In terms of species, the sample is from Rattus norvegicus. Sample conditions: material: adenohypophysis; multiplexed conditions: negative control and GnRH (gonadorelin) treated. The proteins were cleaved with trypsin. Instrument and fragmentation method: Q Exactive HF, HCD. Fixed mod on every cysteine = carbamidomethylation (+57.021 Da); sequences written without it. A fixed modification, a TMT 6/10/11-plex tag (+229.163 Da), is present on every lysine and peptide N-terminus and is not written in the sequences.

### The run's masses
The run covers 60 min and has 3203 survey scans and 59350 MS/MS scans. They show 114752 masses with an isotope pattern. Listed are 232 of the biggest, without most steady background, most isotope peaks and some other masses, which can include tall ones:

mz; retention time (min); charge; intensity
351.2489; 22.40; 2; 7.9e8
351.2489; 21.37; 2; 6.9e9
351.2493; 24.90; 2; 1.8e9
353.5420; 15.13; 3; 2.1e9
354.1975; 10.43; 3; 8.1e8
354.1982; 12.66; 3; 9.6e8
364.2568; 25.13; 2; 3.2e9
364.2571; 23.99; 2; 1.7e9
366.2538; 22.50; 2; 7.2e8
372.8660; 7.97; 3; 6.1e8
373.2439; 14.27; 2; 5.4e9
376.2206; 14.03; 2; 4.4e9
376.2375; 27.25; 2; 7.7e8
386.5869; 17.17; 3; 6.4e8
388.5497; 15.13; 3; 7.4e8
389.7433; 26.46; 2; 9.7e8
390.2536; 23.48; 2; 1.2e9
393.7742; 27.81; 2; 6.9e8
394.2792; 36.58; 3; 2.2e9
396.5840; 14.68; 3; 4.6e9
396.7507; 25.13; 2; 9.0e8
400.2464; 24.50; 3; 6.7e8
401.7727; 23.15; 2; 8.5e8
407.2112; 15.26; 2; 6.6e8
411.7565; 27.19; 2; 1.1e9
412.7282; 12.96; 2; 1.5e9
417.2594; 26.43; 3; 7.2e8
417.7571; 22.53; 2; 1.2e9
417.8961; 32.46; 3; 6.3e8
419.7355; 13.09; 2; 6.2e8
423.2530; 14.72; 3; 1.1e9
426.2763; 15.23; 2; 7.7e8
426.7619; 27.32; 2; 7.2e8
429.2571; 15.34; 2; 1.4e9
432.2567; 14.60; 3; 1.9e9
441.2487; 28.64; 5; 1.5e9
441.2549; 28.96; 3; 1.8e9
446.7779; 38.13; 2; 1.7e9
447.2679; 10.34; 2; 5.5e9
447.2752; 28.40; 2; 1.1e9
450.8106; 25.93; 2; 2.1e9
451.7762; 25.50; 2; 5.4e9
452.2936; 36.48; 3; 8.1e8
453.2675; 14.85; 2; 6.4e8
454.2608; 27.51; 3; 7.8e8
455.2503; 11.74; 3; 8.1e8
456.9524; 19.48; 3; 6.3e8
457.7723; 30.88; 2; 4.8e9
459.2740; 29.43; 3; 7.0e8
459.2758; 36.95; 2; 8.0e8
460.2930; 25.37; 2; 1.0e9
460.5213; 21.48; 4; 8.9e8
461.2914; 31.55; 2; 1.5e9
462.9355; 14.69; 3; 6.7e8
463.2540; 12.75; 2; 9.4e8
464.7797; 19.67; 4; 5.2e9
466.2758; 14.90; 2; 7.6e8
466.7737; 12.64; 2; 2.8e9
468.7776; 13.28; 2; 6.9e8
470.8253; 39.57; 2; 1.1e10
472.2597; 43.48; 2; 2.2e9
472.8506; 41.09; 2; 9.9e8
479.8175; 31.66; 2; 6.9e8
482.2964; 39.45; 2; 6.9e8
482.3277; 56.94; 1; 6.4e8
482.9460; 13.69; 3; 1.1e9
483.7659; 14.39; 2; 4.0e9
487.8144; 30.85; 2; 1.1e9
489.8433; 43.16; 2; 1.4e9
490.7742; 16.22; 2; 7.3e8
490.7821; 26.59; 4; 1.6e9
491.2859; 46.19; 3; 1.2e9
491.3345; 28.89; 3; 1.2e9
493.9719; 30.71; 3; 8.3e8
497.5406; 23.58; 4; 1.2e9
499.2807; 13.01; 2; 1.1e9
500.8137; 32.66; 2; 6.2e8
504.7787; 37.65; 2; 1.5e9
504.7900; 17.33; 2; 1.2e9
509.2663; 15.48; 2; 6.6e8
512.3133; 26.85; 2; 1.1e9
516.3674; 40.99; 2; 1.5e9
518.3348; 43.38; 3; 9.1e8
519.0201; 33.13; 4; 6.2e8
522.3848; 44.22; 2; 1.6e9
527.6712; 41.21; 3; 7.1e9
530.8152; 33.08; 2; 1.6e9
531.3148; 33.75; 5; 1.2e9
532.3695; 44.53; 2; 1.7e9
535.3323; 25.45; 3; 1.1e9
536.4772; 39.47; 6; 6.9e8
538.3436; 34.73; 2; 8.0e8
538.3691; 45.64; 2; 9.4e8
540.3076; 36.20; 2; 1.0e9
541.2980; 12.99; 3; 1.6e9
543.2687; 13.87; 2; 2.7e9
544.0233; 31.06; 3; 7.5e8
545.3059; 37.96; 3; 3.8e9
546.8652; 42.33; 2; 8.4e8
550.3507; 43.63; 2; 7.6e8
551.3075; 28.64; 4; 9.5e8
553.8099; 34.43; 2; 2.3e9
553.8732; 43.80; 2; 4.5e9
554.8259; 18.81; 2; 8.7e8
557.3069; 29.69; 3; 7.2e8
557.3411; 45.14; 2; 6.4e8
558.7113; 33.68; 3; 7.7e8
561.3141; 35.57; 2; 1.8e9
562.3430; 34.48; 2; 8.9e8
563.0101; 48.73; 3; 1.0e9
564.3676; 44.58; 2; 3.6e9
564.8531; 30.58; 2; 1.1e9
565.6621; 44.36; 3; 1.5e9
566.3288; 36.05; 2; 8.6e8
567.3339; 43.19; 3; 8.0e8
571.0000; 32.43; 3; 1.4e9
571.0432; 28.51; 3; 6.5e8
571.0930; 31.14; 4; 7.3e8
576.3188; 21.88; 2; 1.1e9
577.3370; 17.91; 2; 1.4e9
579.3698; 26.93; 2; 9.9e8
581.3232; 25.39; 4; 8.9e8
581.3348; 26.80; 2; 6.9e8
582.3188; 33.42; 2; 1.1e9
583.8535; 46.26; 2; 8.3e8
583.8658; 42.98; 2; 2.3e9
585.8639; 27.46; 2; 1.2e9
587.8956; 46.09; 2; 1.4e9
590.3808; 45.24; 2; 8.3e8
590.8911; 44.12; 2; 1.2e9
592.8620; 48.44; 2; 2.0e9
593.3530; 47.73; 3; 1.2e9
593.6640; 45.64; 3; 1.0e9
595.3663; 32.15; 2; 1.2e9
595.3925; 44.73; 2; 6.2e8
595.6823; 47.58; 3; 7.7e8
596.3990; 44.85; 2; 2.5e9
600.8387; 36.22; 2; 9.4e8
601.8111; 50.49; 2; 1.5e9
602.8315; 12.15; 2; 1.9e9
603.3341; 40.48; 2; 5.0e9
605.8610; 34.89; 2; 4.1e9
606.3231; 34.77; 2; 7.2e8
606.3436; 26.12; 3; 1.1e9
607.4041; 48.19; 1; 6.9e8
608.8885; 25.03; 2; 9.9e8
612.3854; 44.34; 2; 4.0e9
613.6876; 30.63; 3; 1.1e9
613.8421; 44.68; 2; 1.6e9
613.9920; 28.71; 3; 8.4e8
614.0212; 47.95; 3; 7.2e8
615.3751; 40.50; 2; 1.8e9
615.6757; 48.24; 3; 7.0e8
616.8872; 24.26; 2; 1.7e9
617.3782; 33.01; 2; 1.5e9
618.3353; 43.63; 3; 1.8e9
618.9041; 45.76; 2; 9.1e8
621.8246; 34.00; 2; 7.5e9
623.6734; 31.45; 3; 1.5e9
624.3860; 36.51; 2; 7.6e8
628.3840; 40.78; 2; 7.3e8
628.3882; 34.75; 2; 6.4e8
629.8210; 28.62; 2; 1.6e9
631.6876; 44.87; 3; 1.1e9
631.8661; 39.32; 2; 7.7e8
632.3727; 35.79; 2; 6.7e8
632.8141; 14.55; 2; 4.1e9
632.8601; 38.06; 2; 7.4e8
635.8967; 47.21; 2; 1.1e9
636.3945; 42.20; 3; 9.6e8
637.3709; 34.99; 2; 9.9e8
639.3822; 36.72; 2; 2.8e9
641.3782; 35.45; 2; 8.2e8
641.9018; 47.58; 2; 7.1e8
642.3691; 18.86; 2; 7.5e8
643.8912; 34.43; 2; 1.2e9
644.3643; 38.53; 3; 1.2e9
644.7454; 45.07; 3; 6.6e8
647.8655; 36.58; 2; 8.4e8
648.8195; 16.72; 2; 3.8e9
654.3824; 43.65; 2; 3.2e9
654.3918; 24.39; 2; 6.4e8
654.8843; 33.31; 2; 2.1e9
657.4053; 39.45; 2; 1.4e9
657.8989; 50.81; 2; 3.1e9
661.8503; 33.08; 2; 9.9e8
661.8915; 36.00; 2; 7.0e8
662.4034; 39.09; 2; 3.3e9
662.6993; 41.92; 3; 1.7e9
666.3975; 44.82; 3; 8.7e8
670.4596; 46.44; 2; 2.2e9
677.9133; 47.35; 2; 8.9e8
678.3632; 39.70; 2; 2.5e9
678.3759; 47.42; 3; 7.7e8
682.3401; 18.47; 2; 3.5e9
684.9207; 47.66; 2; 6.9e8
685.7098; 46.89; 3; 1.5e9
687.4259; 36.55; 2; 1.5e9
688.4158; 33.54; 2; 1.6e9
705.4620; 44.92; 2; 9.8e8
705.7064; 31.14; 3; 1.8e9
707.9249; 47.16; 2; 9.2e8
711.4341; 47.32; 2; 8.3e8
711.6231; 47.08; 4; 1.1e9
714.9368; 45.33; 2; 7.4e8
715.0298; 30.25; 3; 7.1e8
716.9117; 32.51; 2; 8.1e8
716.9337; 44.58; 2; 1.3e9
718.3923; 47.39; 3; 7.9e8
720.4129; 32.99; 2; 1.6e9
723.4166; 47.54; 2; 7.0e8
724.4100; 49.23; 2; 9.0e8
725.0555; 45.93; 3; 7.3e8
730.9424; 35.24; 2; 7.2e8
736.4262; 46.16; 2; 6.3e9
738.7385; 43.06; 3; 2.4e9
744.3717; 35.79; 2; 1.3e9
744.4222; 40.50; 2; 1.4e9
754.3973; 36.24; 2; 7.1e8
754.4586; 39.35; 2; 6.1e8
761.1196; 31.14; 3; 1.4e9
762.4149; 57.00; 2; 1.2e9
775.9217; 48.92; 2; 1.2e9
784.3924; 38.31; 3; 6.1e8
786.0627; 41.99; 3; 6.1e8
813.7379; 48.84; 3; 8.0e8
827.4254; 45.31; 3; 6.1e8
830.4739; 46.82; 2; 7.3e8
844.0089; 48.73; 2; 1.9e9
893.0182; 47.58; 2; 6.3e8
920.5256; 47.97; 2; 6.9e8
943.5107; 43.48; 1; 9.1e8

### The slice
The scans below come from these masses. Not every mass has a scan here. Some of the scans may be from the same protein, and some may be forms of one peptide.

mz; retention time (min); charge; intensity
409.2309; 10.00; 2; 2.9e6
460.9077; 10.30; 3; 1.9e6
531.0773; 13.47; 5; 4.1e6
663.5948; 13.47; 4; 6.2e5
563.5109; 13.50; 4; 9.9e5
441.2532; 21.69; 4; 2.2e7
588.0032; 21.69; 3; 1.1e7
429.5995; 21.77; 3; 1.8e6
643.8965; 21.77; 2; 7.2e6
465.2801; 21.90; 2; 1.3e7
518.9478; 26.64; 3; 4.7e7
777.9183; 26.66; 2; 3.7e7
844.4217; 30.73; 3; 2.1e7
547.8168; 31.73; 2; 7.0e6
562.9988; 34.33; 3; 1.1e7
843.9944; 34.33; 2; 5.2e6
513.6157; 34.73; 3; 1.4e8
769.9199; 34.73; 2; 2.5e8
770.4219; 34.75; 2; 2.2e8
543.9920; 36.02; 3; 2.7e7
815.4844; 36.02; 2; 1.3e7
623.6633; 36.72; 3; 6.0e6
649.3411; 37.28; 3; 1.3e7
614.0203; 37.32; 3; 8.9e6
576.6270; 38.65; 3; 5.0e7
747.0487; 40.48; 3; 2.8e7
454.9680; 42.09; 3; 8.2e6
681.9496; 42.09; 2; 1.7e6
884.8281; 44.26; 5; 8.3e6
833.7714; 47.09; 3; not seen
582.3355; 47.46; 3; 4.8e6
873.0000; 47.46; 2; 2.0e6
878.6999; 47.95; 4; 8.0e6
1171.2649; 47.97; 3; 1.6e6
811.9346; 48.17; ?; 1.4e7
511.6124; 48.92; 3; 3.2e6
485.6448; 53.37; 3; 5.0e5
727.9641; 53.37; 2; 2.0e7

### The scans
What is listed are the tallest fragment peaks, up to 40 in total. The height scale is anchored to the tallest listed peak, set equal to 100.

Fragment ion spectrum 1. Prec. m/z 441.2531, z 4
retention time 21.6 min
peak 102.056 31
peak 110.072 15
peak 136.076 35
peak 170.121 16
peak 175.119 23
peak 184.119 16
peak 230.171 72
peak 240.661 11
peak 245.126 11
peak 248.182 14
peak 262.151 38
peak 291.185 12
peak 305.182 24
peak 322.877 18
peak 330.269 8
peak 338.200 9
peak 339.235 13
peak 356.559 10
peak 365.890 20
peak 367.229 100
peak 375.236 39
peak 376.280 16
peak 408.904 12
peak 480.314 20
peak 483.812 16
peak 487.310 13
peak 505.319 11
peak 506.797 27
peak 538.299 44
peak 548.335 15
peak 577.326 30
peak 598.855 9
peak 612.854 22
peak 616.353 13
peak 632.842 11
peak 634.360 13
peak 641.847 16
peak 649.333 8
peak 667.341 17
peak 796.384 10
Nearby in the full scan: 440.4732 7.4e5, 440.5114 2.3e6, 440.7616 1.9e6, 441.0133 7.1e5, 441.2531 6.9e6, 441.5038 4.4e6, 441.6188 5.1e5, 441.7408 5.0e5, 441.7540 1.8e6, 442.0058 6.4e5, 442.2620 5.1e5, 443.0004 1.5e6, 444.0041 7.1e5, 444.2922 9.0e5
Matches:
- HLEKEEYISR, probability 99%
From: Golgin subfamily A member 2 (Golga2, Q62839)
Peaks accounted for: imm. E (102.056), imm. H (110.072), imm. Y (136.076), y1+ (175.119), b1++ (184.119), whole tag (230.171), b2++ (240.661), y2-NH3+ (245.126), y2+ (262.151), b3++ (305.182), b4+++ (322.877), a1+ (339.235), b5+++ (365.890), b1+ (367.229), y3+ (375.236), b6+++ (408.904), b2+ (480.314), b4++ (483.812), EK internal (487.310), y4+ (538.299), b5++ (548.335), y7++ (577.326), b6++ (612.854), EKE internal (616.353), y8-H2O++ (632.842), y8++ (641.847), y5-H2O+ (649.333), y5+ (667.341), y6+ (796.384)

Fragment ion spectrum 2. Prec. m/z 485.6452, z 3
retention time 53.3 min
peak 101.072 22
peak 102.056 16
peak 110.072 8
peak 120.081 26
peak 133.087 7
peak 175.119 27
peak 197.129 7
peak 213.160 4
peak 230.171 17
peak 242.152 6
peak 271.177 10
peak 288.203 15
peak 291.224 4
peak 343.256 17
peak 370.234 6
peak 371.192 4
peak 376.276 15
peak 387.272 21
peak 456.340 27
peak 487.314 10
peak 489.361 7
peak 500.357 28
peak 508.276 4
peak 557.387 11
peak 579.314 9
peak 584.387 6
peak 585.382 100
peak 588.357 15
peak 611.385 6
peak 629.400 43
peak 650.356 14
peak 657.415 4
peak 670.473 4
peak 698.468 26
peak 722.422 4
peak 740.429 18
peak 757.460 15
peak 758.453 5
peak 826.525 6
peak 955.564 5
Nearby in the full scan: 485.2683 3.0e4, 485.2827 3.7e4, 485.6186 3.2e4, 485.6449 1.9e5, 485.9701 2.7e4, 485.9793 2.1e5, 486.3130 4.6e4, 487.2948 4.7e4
Matches:
- LLELQELVLR, probability 99%
From: Golgin subfamily A member 2 (Golga2, Q62839)
Peaks accounted for: imm. Q (101.072), imm. E (102.056), y1+ (175.119), LV internal (213.160), whole tag (230.171), LQ internal (242.152), y2-NH3+ (271.177), y2+ (288.203), b1+ (343.256), ELQ internal (371.192), y3+ (387.272), b2+ (456.340), y4+ (500.357), a3+ (557.387), b3+ (585.382), y5-H2O+ (611.385), y5+ (629.400), a4+ (670.473), b4+ (698.468), y6-NH3+ (740.429), y6+ (757.460), b5+ (826.525), b6+ (955.564)

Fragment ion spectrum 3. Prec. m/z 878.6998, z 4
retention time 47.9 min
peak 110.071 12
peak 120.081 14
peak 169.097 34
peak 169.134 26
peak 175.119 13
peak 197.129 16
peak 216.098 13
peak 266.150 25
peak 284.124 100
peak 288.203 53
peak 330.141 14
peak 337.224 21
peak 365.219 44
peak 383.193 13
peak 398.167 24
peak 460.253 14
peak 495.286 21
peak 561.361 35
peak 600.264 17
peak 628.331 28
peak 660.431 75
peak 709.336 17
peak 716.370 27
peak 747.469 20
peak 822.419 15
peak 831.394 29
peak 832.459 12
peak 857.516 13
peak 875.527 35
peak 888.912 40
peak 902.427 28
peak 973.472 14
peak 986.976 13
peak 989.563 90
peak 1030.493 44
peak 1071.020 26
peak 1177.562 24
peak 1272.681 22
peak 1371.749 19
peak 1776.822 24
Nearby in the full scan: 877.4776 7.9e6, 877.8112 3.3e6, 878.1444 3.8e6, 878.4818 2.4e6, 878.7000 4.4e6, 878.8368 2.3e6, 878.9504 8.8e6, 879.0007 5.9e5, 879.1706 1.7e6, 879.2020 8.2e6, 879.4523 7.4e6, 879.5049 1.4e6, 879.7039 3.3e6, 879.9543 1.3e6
Matches:
- FLAVSQNPADVPAPVPTGSQEFGAADQQGDLR, probability 99%
From: Golgin subfamily A member 2 (Golga2, Q62839)
Peaks accounted for: imm. F (120.081), PA internal (169.097), VP-CO internal (169.134), y1+ (175.119), VP internal (197.129), SQ internal (216.098), PAP internal (266.150), PAD internal (284.124), y2+ (288.203), SQN internal (330.141), VPAP internal (365.219), PADV internal (383.193), NPAD internal (398.167), y4+ (460.253), b3+ (561.361), PTGSQE internal (600.264), b4+ (660.431), y6+ (716.370), b5+ (747.469), y7+ (831.394), b6-H2O+ (857.516), b6+ (875.527), y17++ (888.912), y8+ (902.427), y9+ (973.472), y19++ (986.976), b7+ (989.563), y10+ (1030.493), y21++ (1071.020), y11+ (1177.562), b10+ (1272.681), b11+ (1371.749), y17+ (1776.822)

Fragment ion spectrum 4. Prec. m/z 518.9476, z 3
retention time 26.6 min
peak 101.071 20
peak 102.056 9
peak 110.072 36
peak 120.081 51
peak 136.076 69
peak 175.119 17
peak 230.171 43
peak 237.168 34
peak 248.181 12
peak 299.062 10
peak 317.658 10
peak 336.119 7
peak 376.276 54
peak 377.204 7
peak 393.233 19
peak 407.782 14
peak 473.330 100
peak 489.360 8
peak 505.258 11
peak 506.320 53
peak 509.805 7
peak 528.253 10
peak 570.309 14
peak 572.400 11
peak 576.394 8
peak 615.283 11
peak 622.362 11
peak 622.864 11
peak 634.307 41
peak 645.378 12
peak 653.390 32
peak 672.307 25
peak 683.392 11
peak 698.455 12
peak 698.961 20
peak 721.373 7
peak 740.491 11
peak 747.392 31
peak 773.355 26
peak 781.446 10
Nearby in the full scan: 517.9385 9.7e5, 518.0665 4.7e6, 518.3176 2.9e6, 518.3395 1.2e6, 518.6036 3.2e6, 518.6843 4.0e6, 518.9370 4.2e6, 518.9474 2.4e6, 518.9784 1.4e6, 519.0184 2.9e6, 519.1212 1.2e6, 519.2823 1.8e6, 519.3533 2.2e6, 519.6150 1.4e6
Matches:
- M(+15.99)QELYGDPK, probability 99%
From: 17S U2 SnRNP complex component HTATSF1 (Htatsf1, A6KSQ2)
Peaks accounted for: imm. Q (101.071), imm. E (102.056), imm. Y (136.076), whole tag (230.171), y2++ (237.168), YGD internal (336.119), y1+ (376.276), b1+ (377.204), y2+ (473.330), b3-CH4SO+ (570.309), b3+ (634.307), y4+ (645.378), b4-CH4SO+ (683.392), b4+ (747.392)
Probably co-isolated: YLFQTGSSHER, charge 3, m/z 518.60; its peaks: y1+ (175.119), b2+ (506.320), y4+ (528.253), y5+ (615.283), b3+ (653.390), y6+ (672.307), y7+ (773.355), b4+ (781.446)

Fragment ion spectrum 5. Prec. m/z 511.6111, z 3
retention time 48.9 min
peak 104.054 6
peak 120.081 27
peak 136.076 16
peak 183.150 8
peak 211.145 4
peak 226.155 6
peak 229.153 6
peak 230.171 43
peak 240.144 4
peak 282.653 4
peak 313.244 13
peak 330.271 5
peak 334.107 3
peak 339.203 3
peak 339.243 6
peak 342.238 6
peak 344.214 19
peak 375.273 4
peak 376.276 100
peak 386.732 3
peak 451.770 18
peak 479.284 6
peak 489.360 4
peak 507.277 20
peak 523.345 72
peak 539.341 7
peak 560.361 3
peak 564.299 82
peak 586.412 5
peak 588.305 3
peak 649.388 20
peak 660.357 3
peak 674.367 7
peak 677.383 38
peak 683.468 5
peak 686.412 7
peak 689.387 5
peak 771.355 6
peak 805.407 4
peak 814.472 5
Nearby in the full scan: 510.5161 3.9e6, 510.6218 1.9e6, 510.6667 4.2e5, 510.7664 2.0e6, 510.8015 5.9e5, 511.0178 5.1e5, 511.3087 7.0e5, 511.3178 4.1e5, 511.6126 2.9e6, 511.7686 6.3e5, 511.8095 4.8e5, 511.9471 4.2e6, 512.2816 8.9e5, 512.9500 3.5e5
Matches: no peptide assigned

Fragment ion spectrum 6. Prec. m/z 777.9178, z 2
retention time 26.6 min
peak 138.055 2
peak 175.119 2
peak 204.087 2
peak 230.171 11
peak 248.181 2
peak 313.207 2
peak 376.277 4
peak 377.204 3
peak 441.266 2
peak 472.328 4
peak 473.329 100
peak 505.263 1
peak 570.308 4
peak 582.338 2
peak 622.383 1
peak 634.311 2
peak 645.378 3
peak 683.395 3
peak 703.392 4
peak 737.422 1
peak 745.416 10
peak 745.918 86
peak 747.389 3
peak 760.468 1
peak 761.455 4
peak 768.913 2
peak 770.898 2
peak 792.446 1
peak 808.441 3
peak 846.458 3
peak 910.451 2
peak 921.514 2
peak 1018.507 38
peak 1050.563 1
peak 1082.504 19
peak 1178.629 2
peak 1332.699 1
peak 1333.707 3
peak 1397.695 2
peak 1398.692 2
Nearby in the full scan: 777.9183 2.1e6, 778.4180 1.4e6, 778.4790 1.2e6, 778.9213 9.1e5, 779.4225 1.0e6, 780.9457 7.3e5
The same neutral mass as scan 4, in a different charge state and at about the same time. Shared peaks include scan 4's b1+, b3+, b4+, y1+, y2+ and y4+.
Matches:
- M(+15.99)QELYGDPK, probability 99%
From: 17S U2 SnRNP complex component HTATSF1 (Htatsf1, A6KSQ2)
Peaks accounted for: whole tag (230.171), y1+ (376.277), b1+ (377.204), b2-CH4SO+ (441.266), y2+ (473.329), b2+ (505.263), b3-CH4SO+ (570.308), b3+ (634.311), y4+ (645.378), b4-CH4SO+ (683.395), precursor-CH4SO++ (745.918), b4+ (747.389), precursor-H2O++ (768.913), y5+ (808.441), b5-CH4SO+ (846.458), b5+ (910.451), y6+ (921.514), b7-CH4SO+ (1018.507), y7+ (1050.563), b7+ (1082.504), y8+ (1178.629)

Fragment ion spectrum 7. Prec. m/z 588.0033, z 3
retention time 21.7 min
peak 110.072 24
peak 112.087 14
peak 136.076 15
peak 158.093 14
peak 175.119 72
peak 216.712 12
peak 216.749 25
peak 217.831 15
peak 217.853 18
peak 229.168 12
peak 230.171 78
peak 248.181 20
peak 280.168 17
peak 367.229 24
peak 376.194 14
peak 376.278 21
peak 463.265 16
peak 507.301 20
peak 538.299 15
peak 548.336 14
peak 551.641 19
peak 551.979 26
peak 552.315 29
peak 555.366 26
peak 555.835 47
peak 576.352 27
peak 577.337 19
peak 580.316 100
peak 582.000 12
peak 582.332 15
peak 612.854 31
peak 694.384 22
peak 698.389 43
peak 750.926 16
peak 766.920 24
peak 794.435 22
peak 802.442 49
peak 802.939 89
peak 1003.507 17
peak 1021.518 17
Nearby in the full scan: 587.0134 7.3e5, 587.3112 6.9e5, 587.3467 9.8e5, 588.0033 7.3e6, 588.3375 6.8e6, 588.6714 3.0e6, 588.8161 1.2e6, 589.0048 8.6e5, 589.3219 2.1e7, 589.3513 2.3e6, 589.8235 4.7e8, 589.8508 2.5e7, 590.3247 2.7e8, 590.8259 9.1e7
Same neutral mass as scan 1, in a different charge state and at about the same time. Shared peaks include that scan's b1+, b5++, b6++, y1+ and y4+.
Matches:
- HLEKEEYISR, probability 99%
From: Golgin subfamily A member 2 (Golga2, Q62839)
Peaks accounted for: imm. H (110.072), imm. R-NH3 (112.087), imm. Y (136.076), y1-NH3+ (158.093), y1+ (175.119), whole tag (230.171), b1+ (367.229), y4+ (538.299), b5++ (548.336), precursor-H2O+++ (582.000), precursor-NH3+++ (582.332), b6++ (612.854), b7++ (694.384), y9++ (698.389), b8++ (750.926)

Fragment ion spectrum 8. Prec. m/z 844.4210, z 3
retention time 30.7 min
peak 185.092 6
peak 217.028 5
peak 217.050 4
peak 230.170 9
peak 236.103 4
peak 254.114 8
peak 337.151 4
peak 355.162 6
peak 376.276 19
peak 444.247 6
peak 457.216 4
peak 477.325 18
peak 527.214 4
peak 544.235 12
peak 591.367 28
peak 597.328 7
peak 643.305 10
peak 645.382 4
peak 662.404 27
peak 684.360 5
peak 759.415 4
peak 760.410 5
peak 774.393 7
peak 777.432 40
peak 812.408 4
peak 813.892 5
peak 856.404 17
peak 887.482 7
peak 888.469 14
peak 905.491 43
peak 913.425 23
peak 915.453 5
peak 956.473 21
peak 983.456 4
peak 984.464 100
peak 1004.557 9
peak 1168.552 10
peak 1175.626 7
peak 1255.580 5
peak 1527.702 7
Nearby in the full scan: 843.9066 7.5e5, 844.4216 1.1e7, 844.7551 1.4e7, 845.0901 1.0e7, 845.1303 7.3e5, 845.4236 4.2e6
Matches:
- YGFSGDGAPSSTGNVQDANTK, probability 99%
From: 17S U2 SnRNP complex component HTATSF1 (Htatsf1, A6KSQ2)
Peaks accounted for: PS internal (185.092), whole tag (230.170), y1+ (376.276), y6-H2O++ (444.247), y2+ (477.325), PSSTGN internal (544.235), y3+ (591.367), b3+ (597.328), y4-NH3+ (645.382), y4+ (662.404), b4+ (684.360), y5-H2O+ (759.415), y5-NH3+ (760.410), y13++ (774.393), y5+ (777.432), b6+ (856.404), y6-H2O+ (887.482), y6-NH3+ (888.469), y6+ (905.491), b7+ (913.425), y17-H2O++ (915.453), a8+ (956.473), b8+ (984.464), y7+ (1004.557), b10+ (1168.552), y9+ (1175.626), b11+ (1255.580), b14+ (1527.702)

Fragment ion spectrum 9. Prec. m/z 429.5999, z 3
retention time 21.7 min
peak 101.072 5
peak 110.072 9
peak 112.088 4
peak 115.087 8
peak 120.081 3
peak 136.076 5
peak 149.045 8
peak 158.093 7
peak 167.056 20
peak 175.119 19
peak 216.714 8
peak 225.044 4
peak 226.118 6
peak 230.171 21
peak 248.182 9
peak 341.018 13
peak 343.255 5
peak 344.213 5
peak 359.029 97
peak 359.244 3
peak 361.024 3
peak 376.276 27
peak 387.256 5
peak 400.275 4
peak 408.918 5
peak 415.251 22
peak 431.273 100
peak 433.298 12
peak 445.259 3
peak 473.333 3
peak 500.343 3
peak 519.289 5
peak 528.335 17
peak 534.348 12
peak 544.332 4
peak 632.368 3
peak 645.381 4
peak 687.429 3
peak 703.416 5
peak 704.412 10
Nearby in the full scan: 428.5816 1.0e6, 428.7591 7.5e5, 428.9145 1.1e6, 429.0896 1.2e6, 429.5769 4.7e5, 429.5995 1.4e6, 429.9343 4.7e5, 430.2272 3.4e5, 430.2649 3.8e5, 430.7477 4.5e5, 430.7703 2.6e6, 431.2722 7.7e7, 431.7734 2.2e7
Matches:
- NAIPQTGK, probability 99%
From: Nuclear transcription factor Y subunit beta (Nfyb, P63140)
Peaks accounted for: imm. Q (101.072), whole tag (230.171), b1+ (344.213), y1+ (376.276), a2+ (387.256), b2+ (415.251), y2+ (433.298), a3+ (500.343), b3+ (528.335), y3+ (534.348), y4-NH3+ (645.381)

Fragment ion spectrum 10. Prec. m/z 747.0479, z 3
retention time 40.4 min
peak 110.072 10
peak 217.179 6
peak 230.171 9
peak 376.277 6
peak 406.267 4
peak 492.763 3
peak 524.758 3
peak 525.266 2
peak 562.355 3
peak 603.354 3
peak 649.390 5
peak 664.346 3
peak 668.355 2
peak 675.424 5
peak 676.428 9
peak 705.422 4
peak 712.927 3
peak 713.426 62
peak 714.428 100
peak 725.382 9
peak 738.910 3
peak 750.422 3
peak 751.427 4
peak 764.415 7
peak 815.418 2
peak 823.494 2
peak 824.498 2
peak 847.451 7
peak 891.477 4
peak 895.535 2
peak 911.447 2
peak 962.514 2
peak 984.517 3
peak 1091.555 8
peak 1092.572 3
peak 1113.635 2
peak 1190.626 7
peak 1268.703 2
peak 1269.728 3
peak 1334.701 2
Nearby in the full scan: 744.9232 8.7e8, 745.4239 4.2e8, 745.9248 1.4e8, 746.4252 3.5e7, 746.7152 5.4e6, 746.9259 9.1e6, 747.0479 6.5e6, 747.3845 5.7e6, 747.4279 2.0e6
Matches:
- NTFLGEAEVHM(+15.99)DSWK with an M+1 precursor, probability 99%
From: Synaptotagmin-like protein 4 (Sytl4, Q8VHQ7)
Peaks accounted for: imm. H (110.072), whole tag (230.171), y1+ (376.277), y6++ (524.758), y2+ (562.355), y3+ (649.390), b10++ (664.346), precursor-CH4SO+++ (725.382), y4+ (764.415), y5-CH4SO+ (847.451), b6+ (891.477), y5+ (911.447), b7+ (962.514), b8+ (1091.555), b9+ (1190.626)

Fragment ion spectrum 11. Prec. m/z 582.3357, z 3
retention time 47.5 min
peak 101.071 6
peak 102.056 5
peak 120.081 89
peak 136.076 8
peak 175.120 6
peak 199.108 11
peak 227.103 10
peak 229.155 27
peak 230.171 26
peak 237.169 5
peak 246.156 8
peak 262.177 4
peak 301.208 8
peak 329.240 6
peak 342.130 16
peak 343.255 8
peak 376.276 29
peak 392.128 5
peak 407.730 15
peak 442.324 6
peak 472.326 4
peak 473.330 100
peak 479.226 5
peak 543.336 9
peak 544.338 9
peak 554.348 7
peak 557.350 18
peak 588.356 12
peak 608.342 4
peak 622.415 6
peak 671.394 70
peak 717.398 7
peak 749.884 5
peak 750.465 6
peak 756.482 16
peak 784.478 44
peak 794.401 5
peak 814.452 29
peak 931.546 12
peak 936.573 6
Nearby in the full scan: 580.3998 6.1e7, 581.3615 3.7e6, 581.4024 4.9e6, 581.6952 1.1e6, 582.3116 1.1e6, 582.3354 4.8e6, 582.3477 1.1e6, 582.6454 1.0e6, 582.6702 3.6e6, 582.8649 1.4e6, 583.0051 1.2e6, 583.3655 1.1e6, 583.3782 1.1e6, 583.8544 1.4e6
Matches:
- LVDNIFPEDPK, probability 99%
From: EFR3 homolog A (Efr3a, A0ABK0LXL3)
Peaks accounted for: imm. E (102.056), imm. F (120.081), PE-CO internal (199.108), PE internal (227.103), whole tag (230.171), y2++ (237.169), PED internal (342.130), b1+ (343.255), y1+ (376.276), y5++ (407.730), b2+ (442.324), y2+ (473.330), b3+ (557.350), y3+ (588.356), b4+ (671.394), y4+ (717.398), a5+ (756.482), b5+ (784.478), y5+ (814.452), b6+ (931.546)

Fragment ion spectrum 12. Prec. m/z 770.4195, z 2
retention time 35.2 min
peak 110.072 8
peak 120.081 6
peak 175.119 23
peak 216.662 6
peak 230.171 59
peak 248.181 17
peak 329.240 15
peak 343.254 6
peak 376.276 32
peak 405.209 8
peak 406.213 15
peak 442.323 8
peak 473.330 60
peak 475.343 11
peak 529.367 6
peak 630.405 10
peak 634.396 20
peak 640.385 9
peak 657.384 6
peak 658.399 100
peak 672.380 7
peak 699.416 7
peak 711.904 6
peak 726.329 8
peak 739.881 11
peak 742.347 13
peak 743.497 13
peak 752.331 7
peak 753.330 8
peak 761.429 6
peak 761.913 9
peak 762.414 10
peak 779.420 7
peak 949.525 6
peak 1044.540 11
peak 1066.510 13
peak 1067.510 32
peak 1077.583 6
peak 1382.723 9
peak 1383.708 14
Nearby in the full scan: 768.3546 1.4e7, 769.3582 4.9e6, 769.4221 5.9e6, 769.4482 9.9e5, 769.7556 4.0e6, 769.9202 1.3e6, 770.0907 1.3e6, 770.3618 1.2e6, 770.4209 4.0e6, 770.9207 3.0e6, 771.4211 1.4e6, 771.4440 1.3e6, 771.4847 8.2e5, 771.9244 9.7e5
Matches:
- MQELYGDPK with an M+1 precursor, probability 30%
- anything else, probability 70%
From: 17S U2 SnRNP complex component HTATSF1 (Htatsf1, A6KSQ2), if the peptide is right
Peaks accounted for: whole tag (230.171), y1+ (376.276), y2+ (473.330), b7+ (1066.510), b7+ isotope (1067.510)

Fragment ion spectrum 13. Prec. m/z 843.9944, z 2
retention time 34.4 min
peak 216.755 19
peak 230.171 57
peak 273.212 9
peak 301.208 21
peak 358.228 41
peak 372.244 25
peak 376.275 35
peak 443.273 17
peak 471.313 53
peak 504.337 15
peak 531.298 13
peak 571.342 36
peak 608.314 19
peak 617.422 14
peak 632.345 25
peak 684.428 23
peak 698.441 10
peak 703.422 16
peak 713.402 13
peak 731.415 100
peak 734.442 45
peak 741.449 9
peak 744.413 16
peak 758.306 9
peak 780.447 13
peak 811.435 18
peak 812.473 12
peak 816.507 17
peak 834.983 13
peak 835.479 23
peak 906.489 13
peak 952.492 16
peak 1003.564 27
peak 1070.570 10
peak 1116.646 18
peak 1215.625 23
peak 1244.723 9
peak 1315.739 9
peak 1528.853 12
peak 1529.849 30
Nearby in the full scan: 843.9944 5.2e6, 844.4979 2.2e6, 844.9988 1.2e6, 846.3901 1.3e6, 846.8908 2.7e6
Matches:
- AAAQLGAEELQK, probability 99%
From: Golgin subfamily A member 2 (Golga2, Q62839)
Peaks accounted for: whole tag (230.171), a1+ (273.212), b1+ (301.208), b2+ (372.244), y1+ (376.275), b3+ (443.273), y2+ (504.337), b4+ (571.342), y3+ (617.422), b5+ (684.428), b6+ (741.449), b7+ (812.473), precursor-H2O++ (834.983), precursor-NH3++ (835.479), y7+ (1003.564), b9+ (1070.570), y8+ (1116.646), y9+ (1244.723), y10+ (1315.739)

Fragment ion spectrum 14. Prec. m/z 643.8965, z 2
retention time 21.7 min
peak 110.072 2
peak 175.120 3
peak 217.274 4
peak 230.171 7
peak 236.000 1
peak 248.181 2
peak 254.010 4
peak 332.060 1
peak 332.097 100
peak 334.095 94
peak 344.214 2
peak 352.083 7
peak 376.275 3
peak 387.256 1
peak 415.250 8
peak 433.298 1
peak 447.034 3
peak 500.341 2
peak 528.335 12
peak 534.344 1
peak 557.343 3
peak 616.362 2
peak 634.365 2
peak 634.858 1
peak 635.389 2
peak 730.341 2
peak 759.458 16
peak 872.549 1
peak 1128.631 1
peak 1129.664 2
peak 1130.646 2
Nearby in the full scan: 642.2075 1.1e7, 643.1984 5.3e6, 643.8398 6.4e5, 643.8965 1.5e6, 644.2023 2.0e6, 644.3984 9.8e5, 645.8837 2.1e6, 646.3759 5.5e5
Same neutral mass as scan 9, in a different charge state and at about the same time. The peaks in common include scan 9's b1+, b2+, b3+, y1+, y2+ and y3+.
Matches:
- NAIPQTGK, probability 99%
From: Nuclear transcription factor Y subunit beta (Nfyb, P63140)
Peaks accounted for: whole tag (230.171), b1+ (344.214), y1+ (376.275), a2+ (387.256), b2+ (415.250), y2+ (433.298), a3+ (500.341), b3+ (528.335), y3+ (534.344), precursor-NH3++ (635.389), y5+ (759.458), y6+ (872.549)

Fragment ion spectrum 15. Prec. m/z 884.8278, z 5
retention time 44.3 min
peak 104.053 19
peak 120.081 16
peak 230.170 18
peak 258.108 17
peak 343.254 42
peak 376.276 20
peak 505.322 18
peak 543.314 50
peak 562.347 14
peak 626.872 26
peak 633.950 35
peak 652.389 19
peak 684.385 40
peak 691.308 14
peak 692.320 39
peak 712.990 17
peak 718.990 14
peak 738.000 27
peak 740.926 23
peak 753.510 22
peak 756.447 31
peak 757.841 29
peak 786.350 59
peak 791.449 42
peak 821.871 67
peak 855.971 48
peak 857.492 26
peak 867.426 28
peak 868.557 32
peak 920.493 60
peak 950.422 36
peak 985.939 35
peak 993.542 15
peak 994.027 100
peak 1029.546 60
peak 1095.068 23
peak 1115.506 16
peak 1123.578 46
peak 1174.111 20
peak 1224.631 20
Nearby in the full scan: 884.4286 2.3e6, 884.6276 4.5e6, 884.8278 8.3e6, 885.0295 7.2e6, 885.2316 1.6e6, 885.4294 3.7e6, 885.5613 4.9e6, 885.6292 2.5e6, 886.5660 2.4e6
Matches:
- HFSEHPSMSNMGAQEATTGMAFEETIDENKFEK with an M+2 precursor, probability 99%
From: 17S U2 SnRNP complex component HTATSF1 (Htatsf1, A6KSQ2)
Peaks accounted for: imm. M (104.053), imm. F (120.081), whole tag (230.170), QE internal (258.108), y1+ (376.276), y2+ (505.322), y5++ (562.347), y6++ (626.872), b15+++ (633.950), y3+ (652.389), y7++ (684.385), b17+++ (691.308), b10++ (692.320), y8++ (740.926), b11++ (757.841), b12++ (786.350), y9++ (791.449), b13++ (821.871), y10++ (855.971), b5+ (867.426), y11++ (920.493), b15++ (950.422), b16++ (985.939), y12++ (994.027), y13++ (1029.546), y14++ (1095.068), b19++ (1115.506), y15++ (1123.578), y16++ (1174.111), y17++ (1224.631)

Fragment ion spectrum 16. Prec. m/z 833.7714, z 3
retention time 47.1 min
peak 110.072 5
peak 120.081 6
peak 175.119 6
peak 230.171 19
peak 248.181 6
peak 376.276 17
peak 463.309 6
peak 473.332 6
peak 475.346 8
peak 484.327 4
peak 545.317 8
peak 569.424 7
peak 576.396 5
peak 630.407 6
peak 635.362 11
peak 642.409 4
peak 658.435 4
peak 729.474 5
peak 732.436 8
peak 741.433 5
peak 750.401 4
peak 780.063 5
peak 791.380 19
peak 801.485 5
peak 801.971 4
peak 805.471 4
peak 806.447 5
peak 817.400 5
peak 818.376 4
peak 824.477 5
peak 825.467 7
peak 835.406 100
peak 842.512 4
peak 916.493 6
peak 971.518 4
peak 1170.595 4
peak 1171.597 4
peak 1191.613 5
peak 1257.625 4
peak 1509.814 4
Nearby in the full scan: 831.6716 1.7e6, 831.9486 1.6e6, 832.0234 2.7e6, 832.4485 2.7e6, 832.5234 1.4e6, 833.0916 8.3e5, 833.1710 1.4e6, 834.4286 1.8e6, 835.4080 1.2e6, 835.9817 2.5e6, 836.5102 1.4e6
Matches:
- DSIPVTELSASGPFESHDLLR, probability 90%
From: Proteasome maturation protein (Pomp, M0RBE4)
Peaks accounted for: imm. H (110.072), imm. F (120.081), y1+ (175.119), whole tag (230.171), b3+ (545.317), y5-H2O+ (635.362), b5+ (741.433), b6-H2O+ (824.477), b7+ (971.518), y10+ (1170.595), y10+ isotope (1171.597), y11+ (1257.625)

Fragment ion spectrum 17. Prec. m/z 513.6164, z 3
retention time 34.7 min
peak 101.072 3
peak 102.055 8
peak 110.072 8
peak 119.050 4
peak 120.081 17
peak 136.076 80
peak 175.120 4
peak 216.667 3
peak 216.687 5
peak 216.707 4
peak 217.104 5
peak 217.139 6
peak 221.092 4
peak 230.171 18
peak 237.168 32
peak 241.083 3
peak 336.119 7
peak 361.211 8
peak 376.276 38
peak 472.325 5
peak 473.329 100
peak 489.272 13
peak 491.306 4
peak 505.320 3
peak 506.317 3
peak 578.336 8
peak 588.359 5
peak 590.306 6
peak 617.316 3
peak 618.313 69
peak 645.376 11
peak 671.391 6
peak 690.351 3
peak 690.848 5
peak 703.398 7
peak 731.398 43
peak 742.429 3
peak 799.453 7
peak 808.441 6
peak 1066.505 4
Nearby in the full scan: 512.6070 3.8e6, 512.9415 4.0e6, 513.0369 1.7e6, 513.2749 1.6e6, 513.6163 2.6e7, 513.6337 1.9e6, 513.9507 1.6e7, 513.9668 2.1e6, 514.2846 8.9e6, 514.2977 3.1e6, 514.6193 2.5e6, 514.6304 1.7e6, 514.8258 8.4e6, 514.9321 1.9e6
Relative to scan 4, this peptide measures about 15.99 Da lighter. Shared peaks include scan 4's y1+, y2+, y2++ and y4+. Shifted by that mass: scan 4's b1+ to 361.211, b3+ to 618.313, b4+ to 731.398.
Matches:
- MQELYGDPK, probability 99%
From: 17S U2 SnRNP complex component HTATSF1 (Htatsf1, A6KSQ2)
Peaks accounted for: imm. Q (101.072), imm. E (102.055), imm. Y (136.076), YG internal (221.092), whole tag (230.171), y2++ (237.168), YGD internal (336.119), b1+ (361.211), y1+ (376.276), y2+ (473.329), b2+ (489.272), y3+ (588.359), b3+ (618.313), y4+ (645.376), a4+ (703.398), b4+ (731.398), y5+ (808.441), b7+ (1066.505)

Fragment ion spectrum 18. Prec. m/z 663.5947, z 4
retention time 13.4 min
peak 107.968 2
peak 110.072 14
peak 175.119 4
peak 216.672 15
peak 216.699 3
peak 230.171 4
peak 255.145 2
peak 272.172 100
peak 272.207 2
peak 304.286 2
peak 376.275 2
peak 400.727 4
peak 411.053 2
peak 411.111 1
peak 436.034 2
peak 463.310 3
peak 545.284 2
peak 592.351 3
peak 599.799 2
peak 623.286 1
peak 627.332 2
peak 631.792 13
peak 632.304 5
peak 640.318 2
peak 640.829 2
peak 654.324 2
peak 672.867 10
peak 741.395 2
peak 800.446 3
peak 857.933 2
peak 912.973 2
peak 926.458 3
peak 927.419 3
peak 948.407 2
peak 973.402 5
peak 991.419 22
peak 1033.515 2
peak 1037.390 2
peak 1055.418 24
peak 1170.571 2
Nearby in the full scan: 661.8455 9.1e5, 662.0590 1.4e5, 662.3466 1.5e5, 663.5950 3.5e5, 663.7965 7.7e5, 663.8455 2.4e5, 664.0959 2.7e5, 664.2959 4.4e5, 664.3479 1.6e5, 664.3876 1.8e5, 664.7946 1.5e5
Matches:
- SLCEQVSHHPPAAAHHAESK, probability 90%
From: Oxysterol-binding protein (Osbp, D4A9D8)
Peaks accounted for: imm. H (110.072), whole tag (230.171), y1+ (376.275), y5++ (400.727), y2+ (463.310), y3+ (592.351), b9++ (654.324), y11++ (672.867), y12++ (741.395), y5+ (800.446), b14++ (857.933), b15++ (926.458), b7+ (1033.515), b8+ (1170.571)

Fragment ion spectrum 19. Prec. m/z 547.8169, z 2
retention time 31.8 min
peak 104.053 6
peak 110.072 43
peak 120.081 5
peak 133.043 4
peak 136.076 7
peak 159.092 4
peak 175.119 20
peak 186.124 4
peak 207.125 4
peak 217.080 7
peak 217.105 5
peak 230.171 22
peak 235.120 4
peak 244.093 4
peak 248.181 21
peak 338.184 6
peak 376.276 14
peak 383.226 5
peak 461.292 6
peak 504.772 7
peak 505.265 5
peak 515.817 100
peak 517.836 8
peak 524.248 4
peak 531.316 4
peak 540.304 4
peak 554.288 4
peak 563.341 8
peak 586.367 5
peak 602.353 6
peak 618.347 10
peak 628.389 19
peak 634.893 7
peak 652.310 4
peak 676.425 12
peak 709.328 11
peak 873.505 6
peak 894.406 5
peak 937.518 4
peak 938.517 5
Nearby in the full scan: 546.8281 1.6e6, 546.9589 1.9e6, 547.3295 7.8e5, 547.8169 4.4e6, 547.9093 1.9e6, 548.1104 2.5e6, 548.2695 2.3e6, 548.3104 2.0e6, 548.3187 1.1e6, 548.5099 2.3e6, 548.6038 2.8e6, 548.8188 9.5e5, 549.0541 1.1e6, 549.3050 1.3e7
Matches:
- GYLLPM(+15.99)R, probability 85%
- GYILPM(+15.99)R, probability 5%
The sequence fits with Ile and with Leu.
From: Synaptotagmin-like protein 4 (Sytl4, Q8VHQ7) (or a close relative)
Peaks accounted for, taking the likeliest candidate: imm. M (104.053), imm. Y (136.076), y1+ (175.119), whole tag (230.171), precursor-CH4SO++ (515.817), b3+ (563.341), b4+ (676.425)

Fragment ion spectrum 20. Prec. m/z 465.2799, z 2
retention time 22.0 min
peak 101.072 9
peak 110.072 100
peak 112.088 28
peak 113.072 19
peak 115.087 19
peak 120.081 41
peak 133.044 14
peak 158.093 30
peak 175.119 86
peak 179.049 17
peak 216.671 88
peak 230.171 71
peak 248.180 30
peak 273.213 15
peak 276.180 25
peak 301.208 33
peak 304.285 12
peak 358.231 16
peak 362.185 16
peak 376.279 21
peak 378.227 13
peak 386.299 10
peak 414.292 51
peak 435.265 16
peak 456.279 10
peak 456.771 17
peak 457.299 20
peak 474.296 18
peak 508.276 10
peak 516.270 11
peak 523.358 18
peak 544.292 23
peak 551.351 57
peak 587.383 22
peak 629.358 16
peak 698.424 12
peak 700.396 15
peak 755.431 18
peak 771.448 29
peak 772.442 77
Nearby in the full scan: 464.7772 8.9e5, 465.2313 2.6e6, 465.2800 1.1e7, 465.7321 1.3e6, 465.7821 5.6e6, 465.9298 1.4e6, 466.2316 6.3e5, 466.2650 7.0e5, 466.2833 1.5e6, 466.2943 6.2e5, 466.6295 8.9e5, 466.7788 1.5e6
Matches: no confident match

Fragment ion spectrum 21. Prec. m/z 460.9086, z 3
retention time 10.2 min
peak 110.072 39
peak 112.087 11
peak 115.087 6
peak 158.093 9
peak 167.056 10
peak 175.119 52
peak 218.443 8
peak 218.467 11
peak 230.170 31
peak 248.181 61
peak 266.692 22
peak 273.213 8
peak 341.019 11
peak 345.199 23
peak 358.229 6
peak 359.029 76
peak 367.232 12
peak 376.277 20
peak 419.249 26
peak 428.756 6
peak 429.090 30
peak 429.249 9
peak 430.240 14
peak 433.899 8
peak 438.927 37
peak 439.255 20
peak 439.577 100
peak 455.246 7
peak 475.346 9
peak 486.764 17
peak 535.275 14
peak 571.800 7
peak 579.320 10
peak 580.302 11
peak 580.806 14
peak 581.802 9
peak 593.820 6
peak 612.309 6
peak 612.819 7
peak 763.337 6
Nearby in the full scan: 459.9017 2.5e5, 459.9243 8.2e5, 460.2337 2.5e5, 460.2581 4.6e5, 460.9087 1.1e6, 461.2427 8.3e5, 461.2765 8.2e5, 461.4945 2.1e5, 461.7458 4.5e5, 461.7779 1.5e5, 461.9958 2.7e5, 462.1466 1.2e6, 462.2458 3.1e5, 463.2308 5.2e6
Matches: unknown

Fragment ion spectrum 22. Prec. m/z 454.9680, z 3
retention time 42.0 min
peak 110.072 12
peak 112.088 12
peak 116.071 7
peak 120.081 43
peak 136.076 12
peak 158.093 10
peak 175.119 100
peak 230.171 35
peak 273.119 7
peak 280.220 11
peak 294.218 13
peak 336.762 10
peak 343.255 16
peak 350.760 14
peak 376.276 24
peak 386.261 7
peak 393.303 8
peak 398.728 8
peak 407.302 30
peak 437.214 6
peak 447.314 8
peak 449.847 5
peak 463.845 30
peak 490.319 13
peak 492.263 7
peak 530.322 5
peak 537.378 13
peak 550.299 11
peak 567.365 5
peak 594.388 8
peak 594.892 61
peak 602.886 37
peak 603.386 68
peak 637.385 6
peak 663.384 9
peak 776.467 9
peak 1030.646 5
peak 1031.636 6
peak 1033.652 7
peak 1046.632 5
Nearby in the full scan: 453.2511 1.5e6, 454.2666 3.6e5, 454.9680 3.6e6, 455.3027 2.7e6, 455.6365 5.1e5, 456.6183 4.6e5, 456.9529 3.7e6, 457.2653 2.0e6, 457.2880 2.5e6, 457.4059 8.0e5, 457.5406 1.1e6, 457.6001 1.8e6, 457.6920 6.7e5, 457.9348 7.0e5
Matches:
- KLLLFDR, probability 99%
From: 17S U2 SnRNP complex component HTATSF1 (Htatsf1, A6KSQ2)
Peaks accounted for: imm. R-NH3 (112.088), imm. F (120.081), y1-NH3+ (158.093), y1+ (175.119), whole tag (230.171), y2-NH3+ (273.119), b1++ (294.218), b2++ (350.760), b3++ (407.302), y3+ (437.214), b4++ (463.845), b5++ (537.378), y4+ (550.299), b6++ (594.892), y5+ (663.384), y6+ (776.467)

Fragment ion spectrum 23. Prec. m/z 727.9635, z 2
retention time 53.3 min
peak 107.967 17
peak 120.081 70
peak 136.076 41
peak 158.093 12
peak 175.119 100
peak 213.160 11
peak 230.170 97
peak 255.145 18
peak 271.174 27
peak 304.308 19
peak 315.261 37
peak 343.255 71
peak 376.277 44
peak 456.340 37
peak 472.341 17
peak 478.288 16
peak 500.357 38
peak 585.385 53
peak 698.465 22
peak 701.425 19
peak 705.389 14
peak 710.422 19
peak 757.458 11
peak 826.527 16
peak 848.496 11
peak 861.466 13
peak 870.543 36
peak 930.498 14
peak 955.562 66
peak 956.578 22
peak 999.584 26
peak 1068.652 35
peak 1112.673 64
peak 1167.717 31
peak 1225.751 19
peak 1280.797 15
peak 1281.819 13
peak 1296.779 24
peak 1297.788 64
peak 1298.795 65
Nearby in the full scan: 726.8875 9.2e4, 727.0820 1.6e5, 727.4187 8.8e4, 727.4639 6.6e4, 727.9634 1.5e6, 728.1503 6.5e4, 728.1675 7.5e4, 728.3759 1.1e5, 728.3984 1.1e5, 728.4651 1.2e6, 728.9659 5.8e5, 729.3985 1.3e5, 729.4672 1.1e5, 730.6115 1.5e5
The same neutral mass as scan 2, in a different charge state and at about the same time. The peaks in common include that scan's b2+, b3+, b4+, b5+, b6+, y1+, y4+ and y6+.
Matches:
- LLELQELVLR, probability 99%
From: Golgin subfamily A member 2 (Golga2, Q62839)
Peaks accounted for: y1-NH3+ (158.093), y1+ (175.119), LV internal (213.160), whole tag (230.170), y2-NH3+ (271.174), a1+ (315.261), b1+ (343.255), b2+ (456.340), y4+ (500.357), b3+ (585.385), b4+ (698.465), y6+ (757.458), b5+ (826.527), y7+ (870.543), b6+ (955.562), y8+ (999.584), b7+ (1068.652), y9+ (1112.673), b8+ (1167.717), b9+ (1280.797)

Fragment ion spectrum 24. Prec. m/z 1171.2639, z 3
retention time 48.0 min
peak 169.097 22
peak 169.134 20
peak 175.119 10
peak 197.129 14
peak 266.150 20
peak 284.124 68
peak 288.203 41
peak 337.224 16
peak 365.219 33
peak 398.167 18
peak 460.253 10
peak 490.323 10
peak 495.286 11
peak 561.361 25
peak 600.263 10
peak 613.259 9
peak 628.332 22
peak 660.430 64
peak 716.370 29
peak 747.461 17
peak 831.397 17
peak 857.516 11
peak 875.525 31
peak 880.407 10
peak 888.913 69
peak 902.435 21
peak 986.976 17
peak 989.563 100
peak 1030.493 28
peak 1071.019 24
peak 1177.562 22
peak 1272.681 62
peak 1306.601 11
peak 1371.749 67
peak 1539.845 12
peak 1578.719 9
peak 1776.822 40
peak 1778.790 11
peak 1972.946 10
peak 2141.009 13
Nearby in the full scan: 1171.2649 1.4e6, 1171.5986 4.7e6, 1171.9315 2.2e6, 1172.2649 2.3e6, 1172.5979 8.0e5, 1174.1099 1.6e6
Same neutral mass as scan 3, in a different charge state and at about the same time. Shared peaks include that scan's y7+, y8+, y10+, y11+, y17+, y17++, y19++ and y21++.
Matches:
- FLAVSQNPADVPAPVPTGSQEFGAADQQGDLR, probability 99%
From: Golgin subfamily A member 2 (Golga2, Q62839)
Peaks accounted for: PA internal (169.097), VP-CO internal (169.134), y1+ (175.119), VP internal (197.129), PAP internal (266.150), PAD internal (284.124), y2+ (288.203), VPAP internal (365.219), NPAD internal (398.167), y4+ (460.253), b2+ (490.323), b3+ (561.361), PTGSQE internal (600.263), b4+ (660.430), y6+ (716.370), b5+ (747.461), y7+ (831.397), b6-H2O+ (857.516), b6+ (875.525), y17-NH3++ (880.407), y17++ (888.913), y8+ (902.435), y19++ (986.976), b7+ (989.563), y10+ (1030.493), y21++ (1071.019), y11+ (1177.562), b10+ (1272.681), y12+ (1306.601), b11+ (1371.749), b13+ (1539.845), y15+ (1578.719), y17+ (1776.822), y19+ (1972.946)

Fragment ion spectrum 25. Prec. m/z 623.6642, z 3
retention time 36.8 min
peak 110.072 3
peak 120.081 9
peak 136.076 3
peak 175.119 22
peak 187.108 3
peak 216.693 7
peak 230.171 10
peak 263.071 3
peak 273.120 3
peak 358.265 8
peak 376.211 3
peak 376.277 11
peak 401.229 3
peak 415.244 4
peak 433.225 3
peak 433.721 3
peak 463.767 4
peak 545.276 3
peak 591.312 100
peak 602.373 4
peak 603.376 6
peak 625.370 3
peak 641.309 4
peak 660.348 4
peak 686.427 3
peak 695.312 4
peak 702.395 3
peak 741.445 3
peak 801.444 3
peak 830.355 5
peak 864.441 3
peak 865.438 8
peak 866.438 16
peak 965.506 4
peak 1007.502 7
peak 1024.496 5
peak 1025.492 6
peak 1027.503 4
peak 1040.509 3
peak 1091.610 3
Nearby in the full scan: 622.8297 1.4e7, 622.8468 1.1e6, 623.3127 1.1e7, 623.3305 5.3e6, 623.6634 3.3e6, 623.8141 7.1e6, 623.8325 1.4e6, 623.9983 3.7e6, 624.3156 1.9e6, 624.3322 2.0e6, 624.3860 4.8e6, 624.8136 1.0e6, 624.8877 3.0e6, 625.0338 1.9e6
Matches:
- RDTINPLYDETFR, probability 90%
From: Synaptotagmin-like protein 4 (Sytl4, Q8VHQ7)
Peaks accounted for: imm. F (120.081), imm. Y (136.076), y1+ (175.119), whole tag (230.171), b5++ (415.244), b6++ (463.767), y8+ (1040.509)

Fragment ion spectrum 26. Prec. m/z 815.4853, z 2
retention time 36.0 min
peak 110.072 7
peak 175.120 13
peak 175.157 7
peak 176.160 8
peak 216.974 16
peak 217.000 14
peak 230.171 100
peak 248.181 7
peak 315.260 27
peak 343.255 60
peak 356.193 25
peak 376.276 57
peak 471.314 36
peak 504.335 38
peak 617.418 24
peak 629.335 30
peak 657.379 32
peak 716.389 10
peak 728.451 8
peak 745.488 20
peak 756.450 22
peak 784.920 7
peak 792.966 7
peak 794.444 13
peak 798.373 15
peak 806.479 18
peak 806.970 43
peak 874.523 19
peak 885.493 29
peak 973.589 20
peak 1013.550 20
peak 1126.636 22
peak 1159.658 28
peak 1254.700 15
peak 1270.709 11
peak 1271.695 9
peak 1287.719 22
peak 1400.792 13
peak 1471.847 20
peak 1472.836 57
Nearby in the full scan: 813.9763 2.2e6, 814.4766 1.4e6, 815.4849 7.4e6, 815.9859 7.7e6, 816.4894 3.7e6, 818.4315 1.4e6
Matches:
- LQGEVEQLQK, probability 99%
From: Golgin subfamily A member 2 (Golga2, Q62839)
Peaks accounted for: whole tag (230.171), a1+ (315.260), b1+ (343.255), y1+ (376.276), b2+ (471.314), y2+ (504.335), y3+ (617.418), b4+ (657.379), y4-NH3+ (728.451), y4+ (745.488), b5+ (756.450), precursor-H2O++ (806.479), precursor-NH3++ (806.970), y5+ (874.523), b6+ (885.493), y6+ (973.589), b7+ (1013.550), b8+ (1126.636), y8+ (1159.658), b9+ (1254.700), y9+ (1287.719)

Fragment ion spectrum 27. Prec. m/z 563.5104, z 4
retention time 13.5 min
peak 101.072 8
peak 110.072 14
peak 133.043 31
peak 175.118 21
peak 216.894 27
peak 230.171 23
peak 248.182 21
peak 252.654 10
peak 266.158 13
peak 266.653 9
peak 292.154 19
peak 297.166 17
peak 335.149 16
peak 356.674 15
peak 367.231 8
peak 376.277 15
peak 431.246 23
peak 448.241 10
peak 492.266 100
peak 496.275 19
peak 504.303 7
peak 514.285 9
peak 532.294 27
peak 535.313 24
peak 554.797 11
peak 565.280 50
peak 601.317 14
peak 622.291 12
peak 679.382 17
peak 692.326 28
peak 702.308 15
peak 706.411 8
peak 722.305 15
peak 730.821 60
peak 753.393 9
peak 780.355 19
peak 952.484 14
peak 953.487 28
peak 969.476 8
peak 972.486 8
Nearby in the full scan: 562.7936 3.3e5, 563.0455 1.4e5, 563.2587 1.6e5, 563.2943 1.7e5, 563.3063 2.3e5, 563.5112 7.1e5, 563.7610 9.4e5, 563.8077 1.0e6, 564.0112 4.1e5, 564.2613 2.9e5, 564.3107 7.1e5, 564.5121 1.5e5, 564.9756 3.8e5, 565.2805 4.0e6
Matches:
- SNTCVGCNHLVCRECR, probability 99%
From: Synaptotagmin-like protein 4 (Sytl4, Q8VHQ7)
Peaks accounted for: imm. H (110.072), imm. C(cam) (133.043), y1+ (175.118), whole tag (230.171), y2+ (335.149), b2+ (431.246), a3+ (504.303), b3-H2O+ (514.285), b3+ (532.294), y9++ (622.291), b4+ (692.326), y10++ (702.308), y11-NH3++ (722.305), y11++ (730.821), y12++ (780.355)

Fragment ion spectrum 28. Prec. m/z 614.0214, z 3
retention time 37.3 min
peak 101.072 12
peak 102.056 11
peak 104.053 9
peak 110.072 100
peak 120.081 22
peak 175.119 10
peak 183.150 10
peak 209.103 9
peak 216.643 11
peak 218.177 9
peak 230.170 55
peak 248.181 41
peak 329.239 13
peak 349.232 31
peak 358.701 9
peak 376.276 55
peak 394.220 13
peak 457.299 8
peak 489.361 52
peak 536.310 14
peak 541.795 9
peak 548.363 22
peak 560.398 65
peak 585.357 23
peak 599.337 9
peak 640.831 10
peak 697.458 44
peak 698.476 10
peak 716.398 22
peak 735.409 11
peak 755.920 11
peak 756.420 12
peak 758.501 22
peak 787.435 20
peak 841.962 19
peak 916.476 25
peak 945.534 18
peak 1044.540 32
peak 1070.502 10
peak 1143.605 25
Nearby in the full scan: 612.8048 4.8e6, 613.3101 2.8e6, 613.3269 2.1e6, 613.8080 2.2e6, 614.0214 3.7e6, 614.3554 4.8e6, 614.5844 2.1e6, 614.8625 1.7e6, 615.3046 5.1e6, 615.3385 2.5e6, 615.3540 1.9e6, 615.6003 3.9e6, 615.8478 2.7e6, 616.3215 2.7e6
Matches:
- VQQMAEQVHALK, probability 99%
From: Golgin subfamily A member 2 (Golga2, Q62839)
Peaks accounted for: imm. Q (101.072), imm. E (102.056), imm. M (104.053), imm. H (110.072), HA internal (209.103), whole tag (230.170), b1+ (329.239), y4++ (349.232), y1+ (376.276), b2+ (457.299), y2+ (489.361), y3+ (560.398), b3+ (585.357), b9++ (640.831), y4+ (697.458), b4+ (716.398), y11++ (756.420), b5+ (787.435), b6+ (916.476), b7+ (1044.540), b8+ (1143.605)

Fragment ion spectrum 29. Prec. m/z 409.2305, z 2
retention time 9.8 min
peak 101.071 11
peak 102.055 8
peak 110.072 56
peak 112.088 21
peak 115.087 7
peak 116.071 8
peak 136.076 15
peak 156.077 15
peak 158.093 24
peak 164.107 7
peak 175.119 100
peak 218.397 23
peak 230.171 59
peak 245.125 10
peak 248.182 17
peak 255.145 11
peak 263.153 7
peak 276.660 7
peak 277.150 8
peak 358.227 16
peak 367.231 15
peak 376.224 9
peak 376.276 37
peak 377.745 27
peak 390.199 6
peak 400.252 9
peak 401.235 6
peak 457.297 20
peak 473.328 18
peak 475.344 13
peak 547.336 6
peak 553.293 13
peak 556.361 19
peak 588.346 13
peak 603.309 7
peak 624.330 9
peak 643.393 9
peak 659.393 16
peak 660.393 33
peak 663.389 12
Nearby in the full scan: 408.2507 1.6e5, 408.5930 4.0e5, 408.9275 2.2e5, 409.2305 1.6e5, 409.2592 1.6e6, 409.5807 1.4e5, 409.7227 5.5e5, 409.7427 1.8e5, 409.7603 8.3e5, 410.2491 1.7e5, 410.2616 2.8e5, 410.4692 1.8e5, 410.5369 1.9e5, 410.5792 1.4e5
Matches: not identified

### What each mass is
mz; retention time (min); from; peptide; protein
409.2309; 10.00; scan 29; unknown; -
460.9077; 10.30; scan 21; unknown; -
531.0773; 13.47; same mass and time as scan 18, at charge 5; SLCEQVSHHPPAAAHHAESK; Osbp
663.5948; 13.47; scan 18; SLCEQVSHHPPAAAHHAESK; Osbp
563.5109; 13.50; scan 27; SNTCVGCNHLVCRECR; Sytl4
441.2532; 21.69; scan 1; HLEKEEYISR; Golga2
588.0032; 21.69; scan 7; HLEKEEYISR; Golga2
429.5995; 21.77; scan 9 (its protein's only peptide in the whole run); NAIPQTGK; Nfyb (rests on one peptide)
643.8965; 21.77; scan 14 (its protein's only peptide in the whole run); NAIPQTGK; Nfyb (rests on one peptide)
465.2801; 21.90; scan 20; unknown; -
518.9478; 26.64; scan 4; M(+15.99)QELYGDPK; Htatsf1
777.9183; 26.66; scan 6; M(+15.99)QELYGDPK; Htatsf1
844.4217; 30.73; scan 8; YGFSGDGAPSSTGNVQDANTK; Htatsf1
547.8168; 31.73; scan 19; GYLLPM(+15.99)R; Sytl4 (or a close relative)
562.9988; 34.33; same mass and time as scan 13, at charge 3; AAAQLGAEELQK; Golga2
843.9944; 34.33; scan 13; AAAQLGAEELQK; Golga2
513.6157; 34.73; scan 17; MQELYGDPK; Htatsf1
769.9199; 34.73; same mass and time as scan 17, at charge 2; MQELYGDPK; Htatsf1
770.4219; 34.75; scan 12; MQELYGDPK with an M+1 precursor (only a guess); Htatsf1, if the peptide is right
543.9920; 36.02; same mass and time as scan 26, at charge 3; LQGEVEQLQK; Golga2
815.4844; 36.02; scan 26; LQGEVEQLQK; Golga2
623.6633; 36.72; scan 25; RDTINPLYDETFR; Sytl4
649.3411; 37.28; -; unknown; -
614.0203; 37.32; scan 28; VQQMAEQVHALK; Golga2
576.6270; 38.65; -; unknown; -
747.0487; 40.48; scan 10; NTFLGEAEVHM(+15.99)DSWK with an M+1 precursor; Sytl4
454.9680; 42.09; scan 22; KLLLFDR; Htatsf1
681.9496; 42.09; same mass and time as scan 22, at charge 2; KLLLFDR; Htatsf1
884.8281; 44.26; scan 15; HFSEHPSMSNMGAQEATTGMAFEETIDENKFEK with an M+2 precursor; Htatsf1
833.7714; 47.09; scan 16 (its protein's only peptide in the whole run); DSIPVTELSASGPFESHDLLR; Pomp (rests on one peptide)
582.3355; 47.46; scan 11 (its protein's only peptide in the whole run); LVDNIFPEDPK; Efr3a (rests on one peptide)
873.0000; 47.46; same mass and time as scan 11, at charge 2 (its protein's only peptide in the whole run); LVDNIFPEDPK; Efr3a (rests on one peptide)
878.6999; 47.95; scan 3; FLAVSQNPADVPAPVPTGSQEFGAADQQGDLR; Golga2
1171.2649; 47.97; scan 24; FLAVSQNPADVPAPVPTGSQEFGAADQQGDLR; Golga2
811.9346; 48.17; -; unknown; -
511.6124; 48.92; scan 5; unknown; -
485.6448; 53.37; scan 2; LLELQELVLR; Golga2
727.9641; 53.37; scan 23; LLELQELVLR; Golga2

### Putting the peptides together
- Scans 1, 2, 3, 7, 13, 23, 24, 26 and 28: 6 peptides of Golgin subfamily A member 2 (Golga2, Q62839). These scans cover residues 329-340, 411-422, 465-474, 857-866, 878-887 and 899-930 of its 998 residues.
- Scans 4, 6, 8, 15, 17 and 22: 4 peptides of 17S U2 SnRNP complex component HTATSF1 (Htatsf1, A6KSQ2). These scans cover residues 18-26, 75-95, 303-309 and 401-433 of its 776 residues. Scan 12 may belong here too.
- Scans 10, 19, 25 and 27: 4 peptides of Synaptotagmin-like protein 4 (Sytl4, Q8VHQ7). These scans cover residues 77-92, 418-430, 456-470 and 554-560 of its 672 residues. 1 of the peptides could also come from a close relative.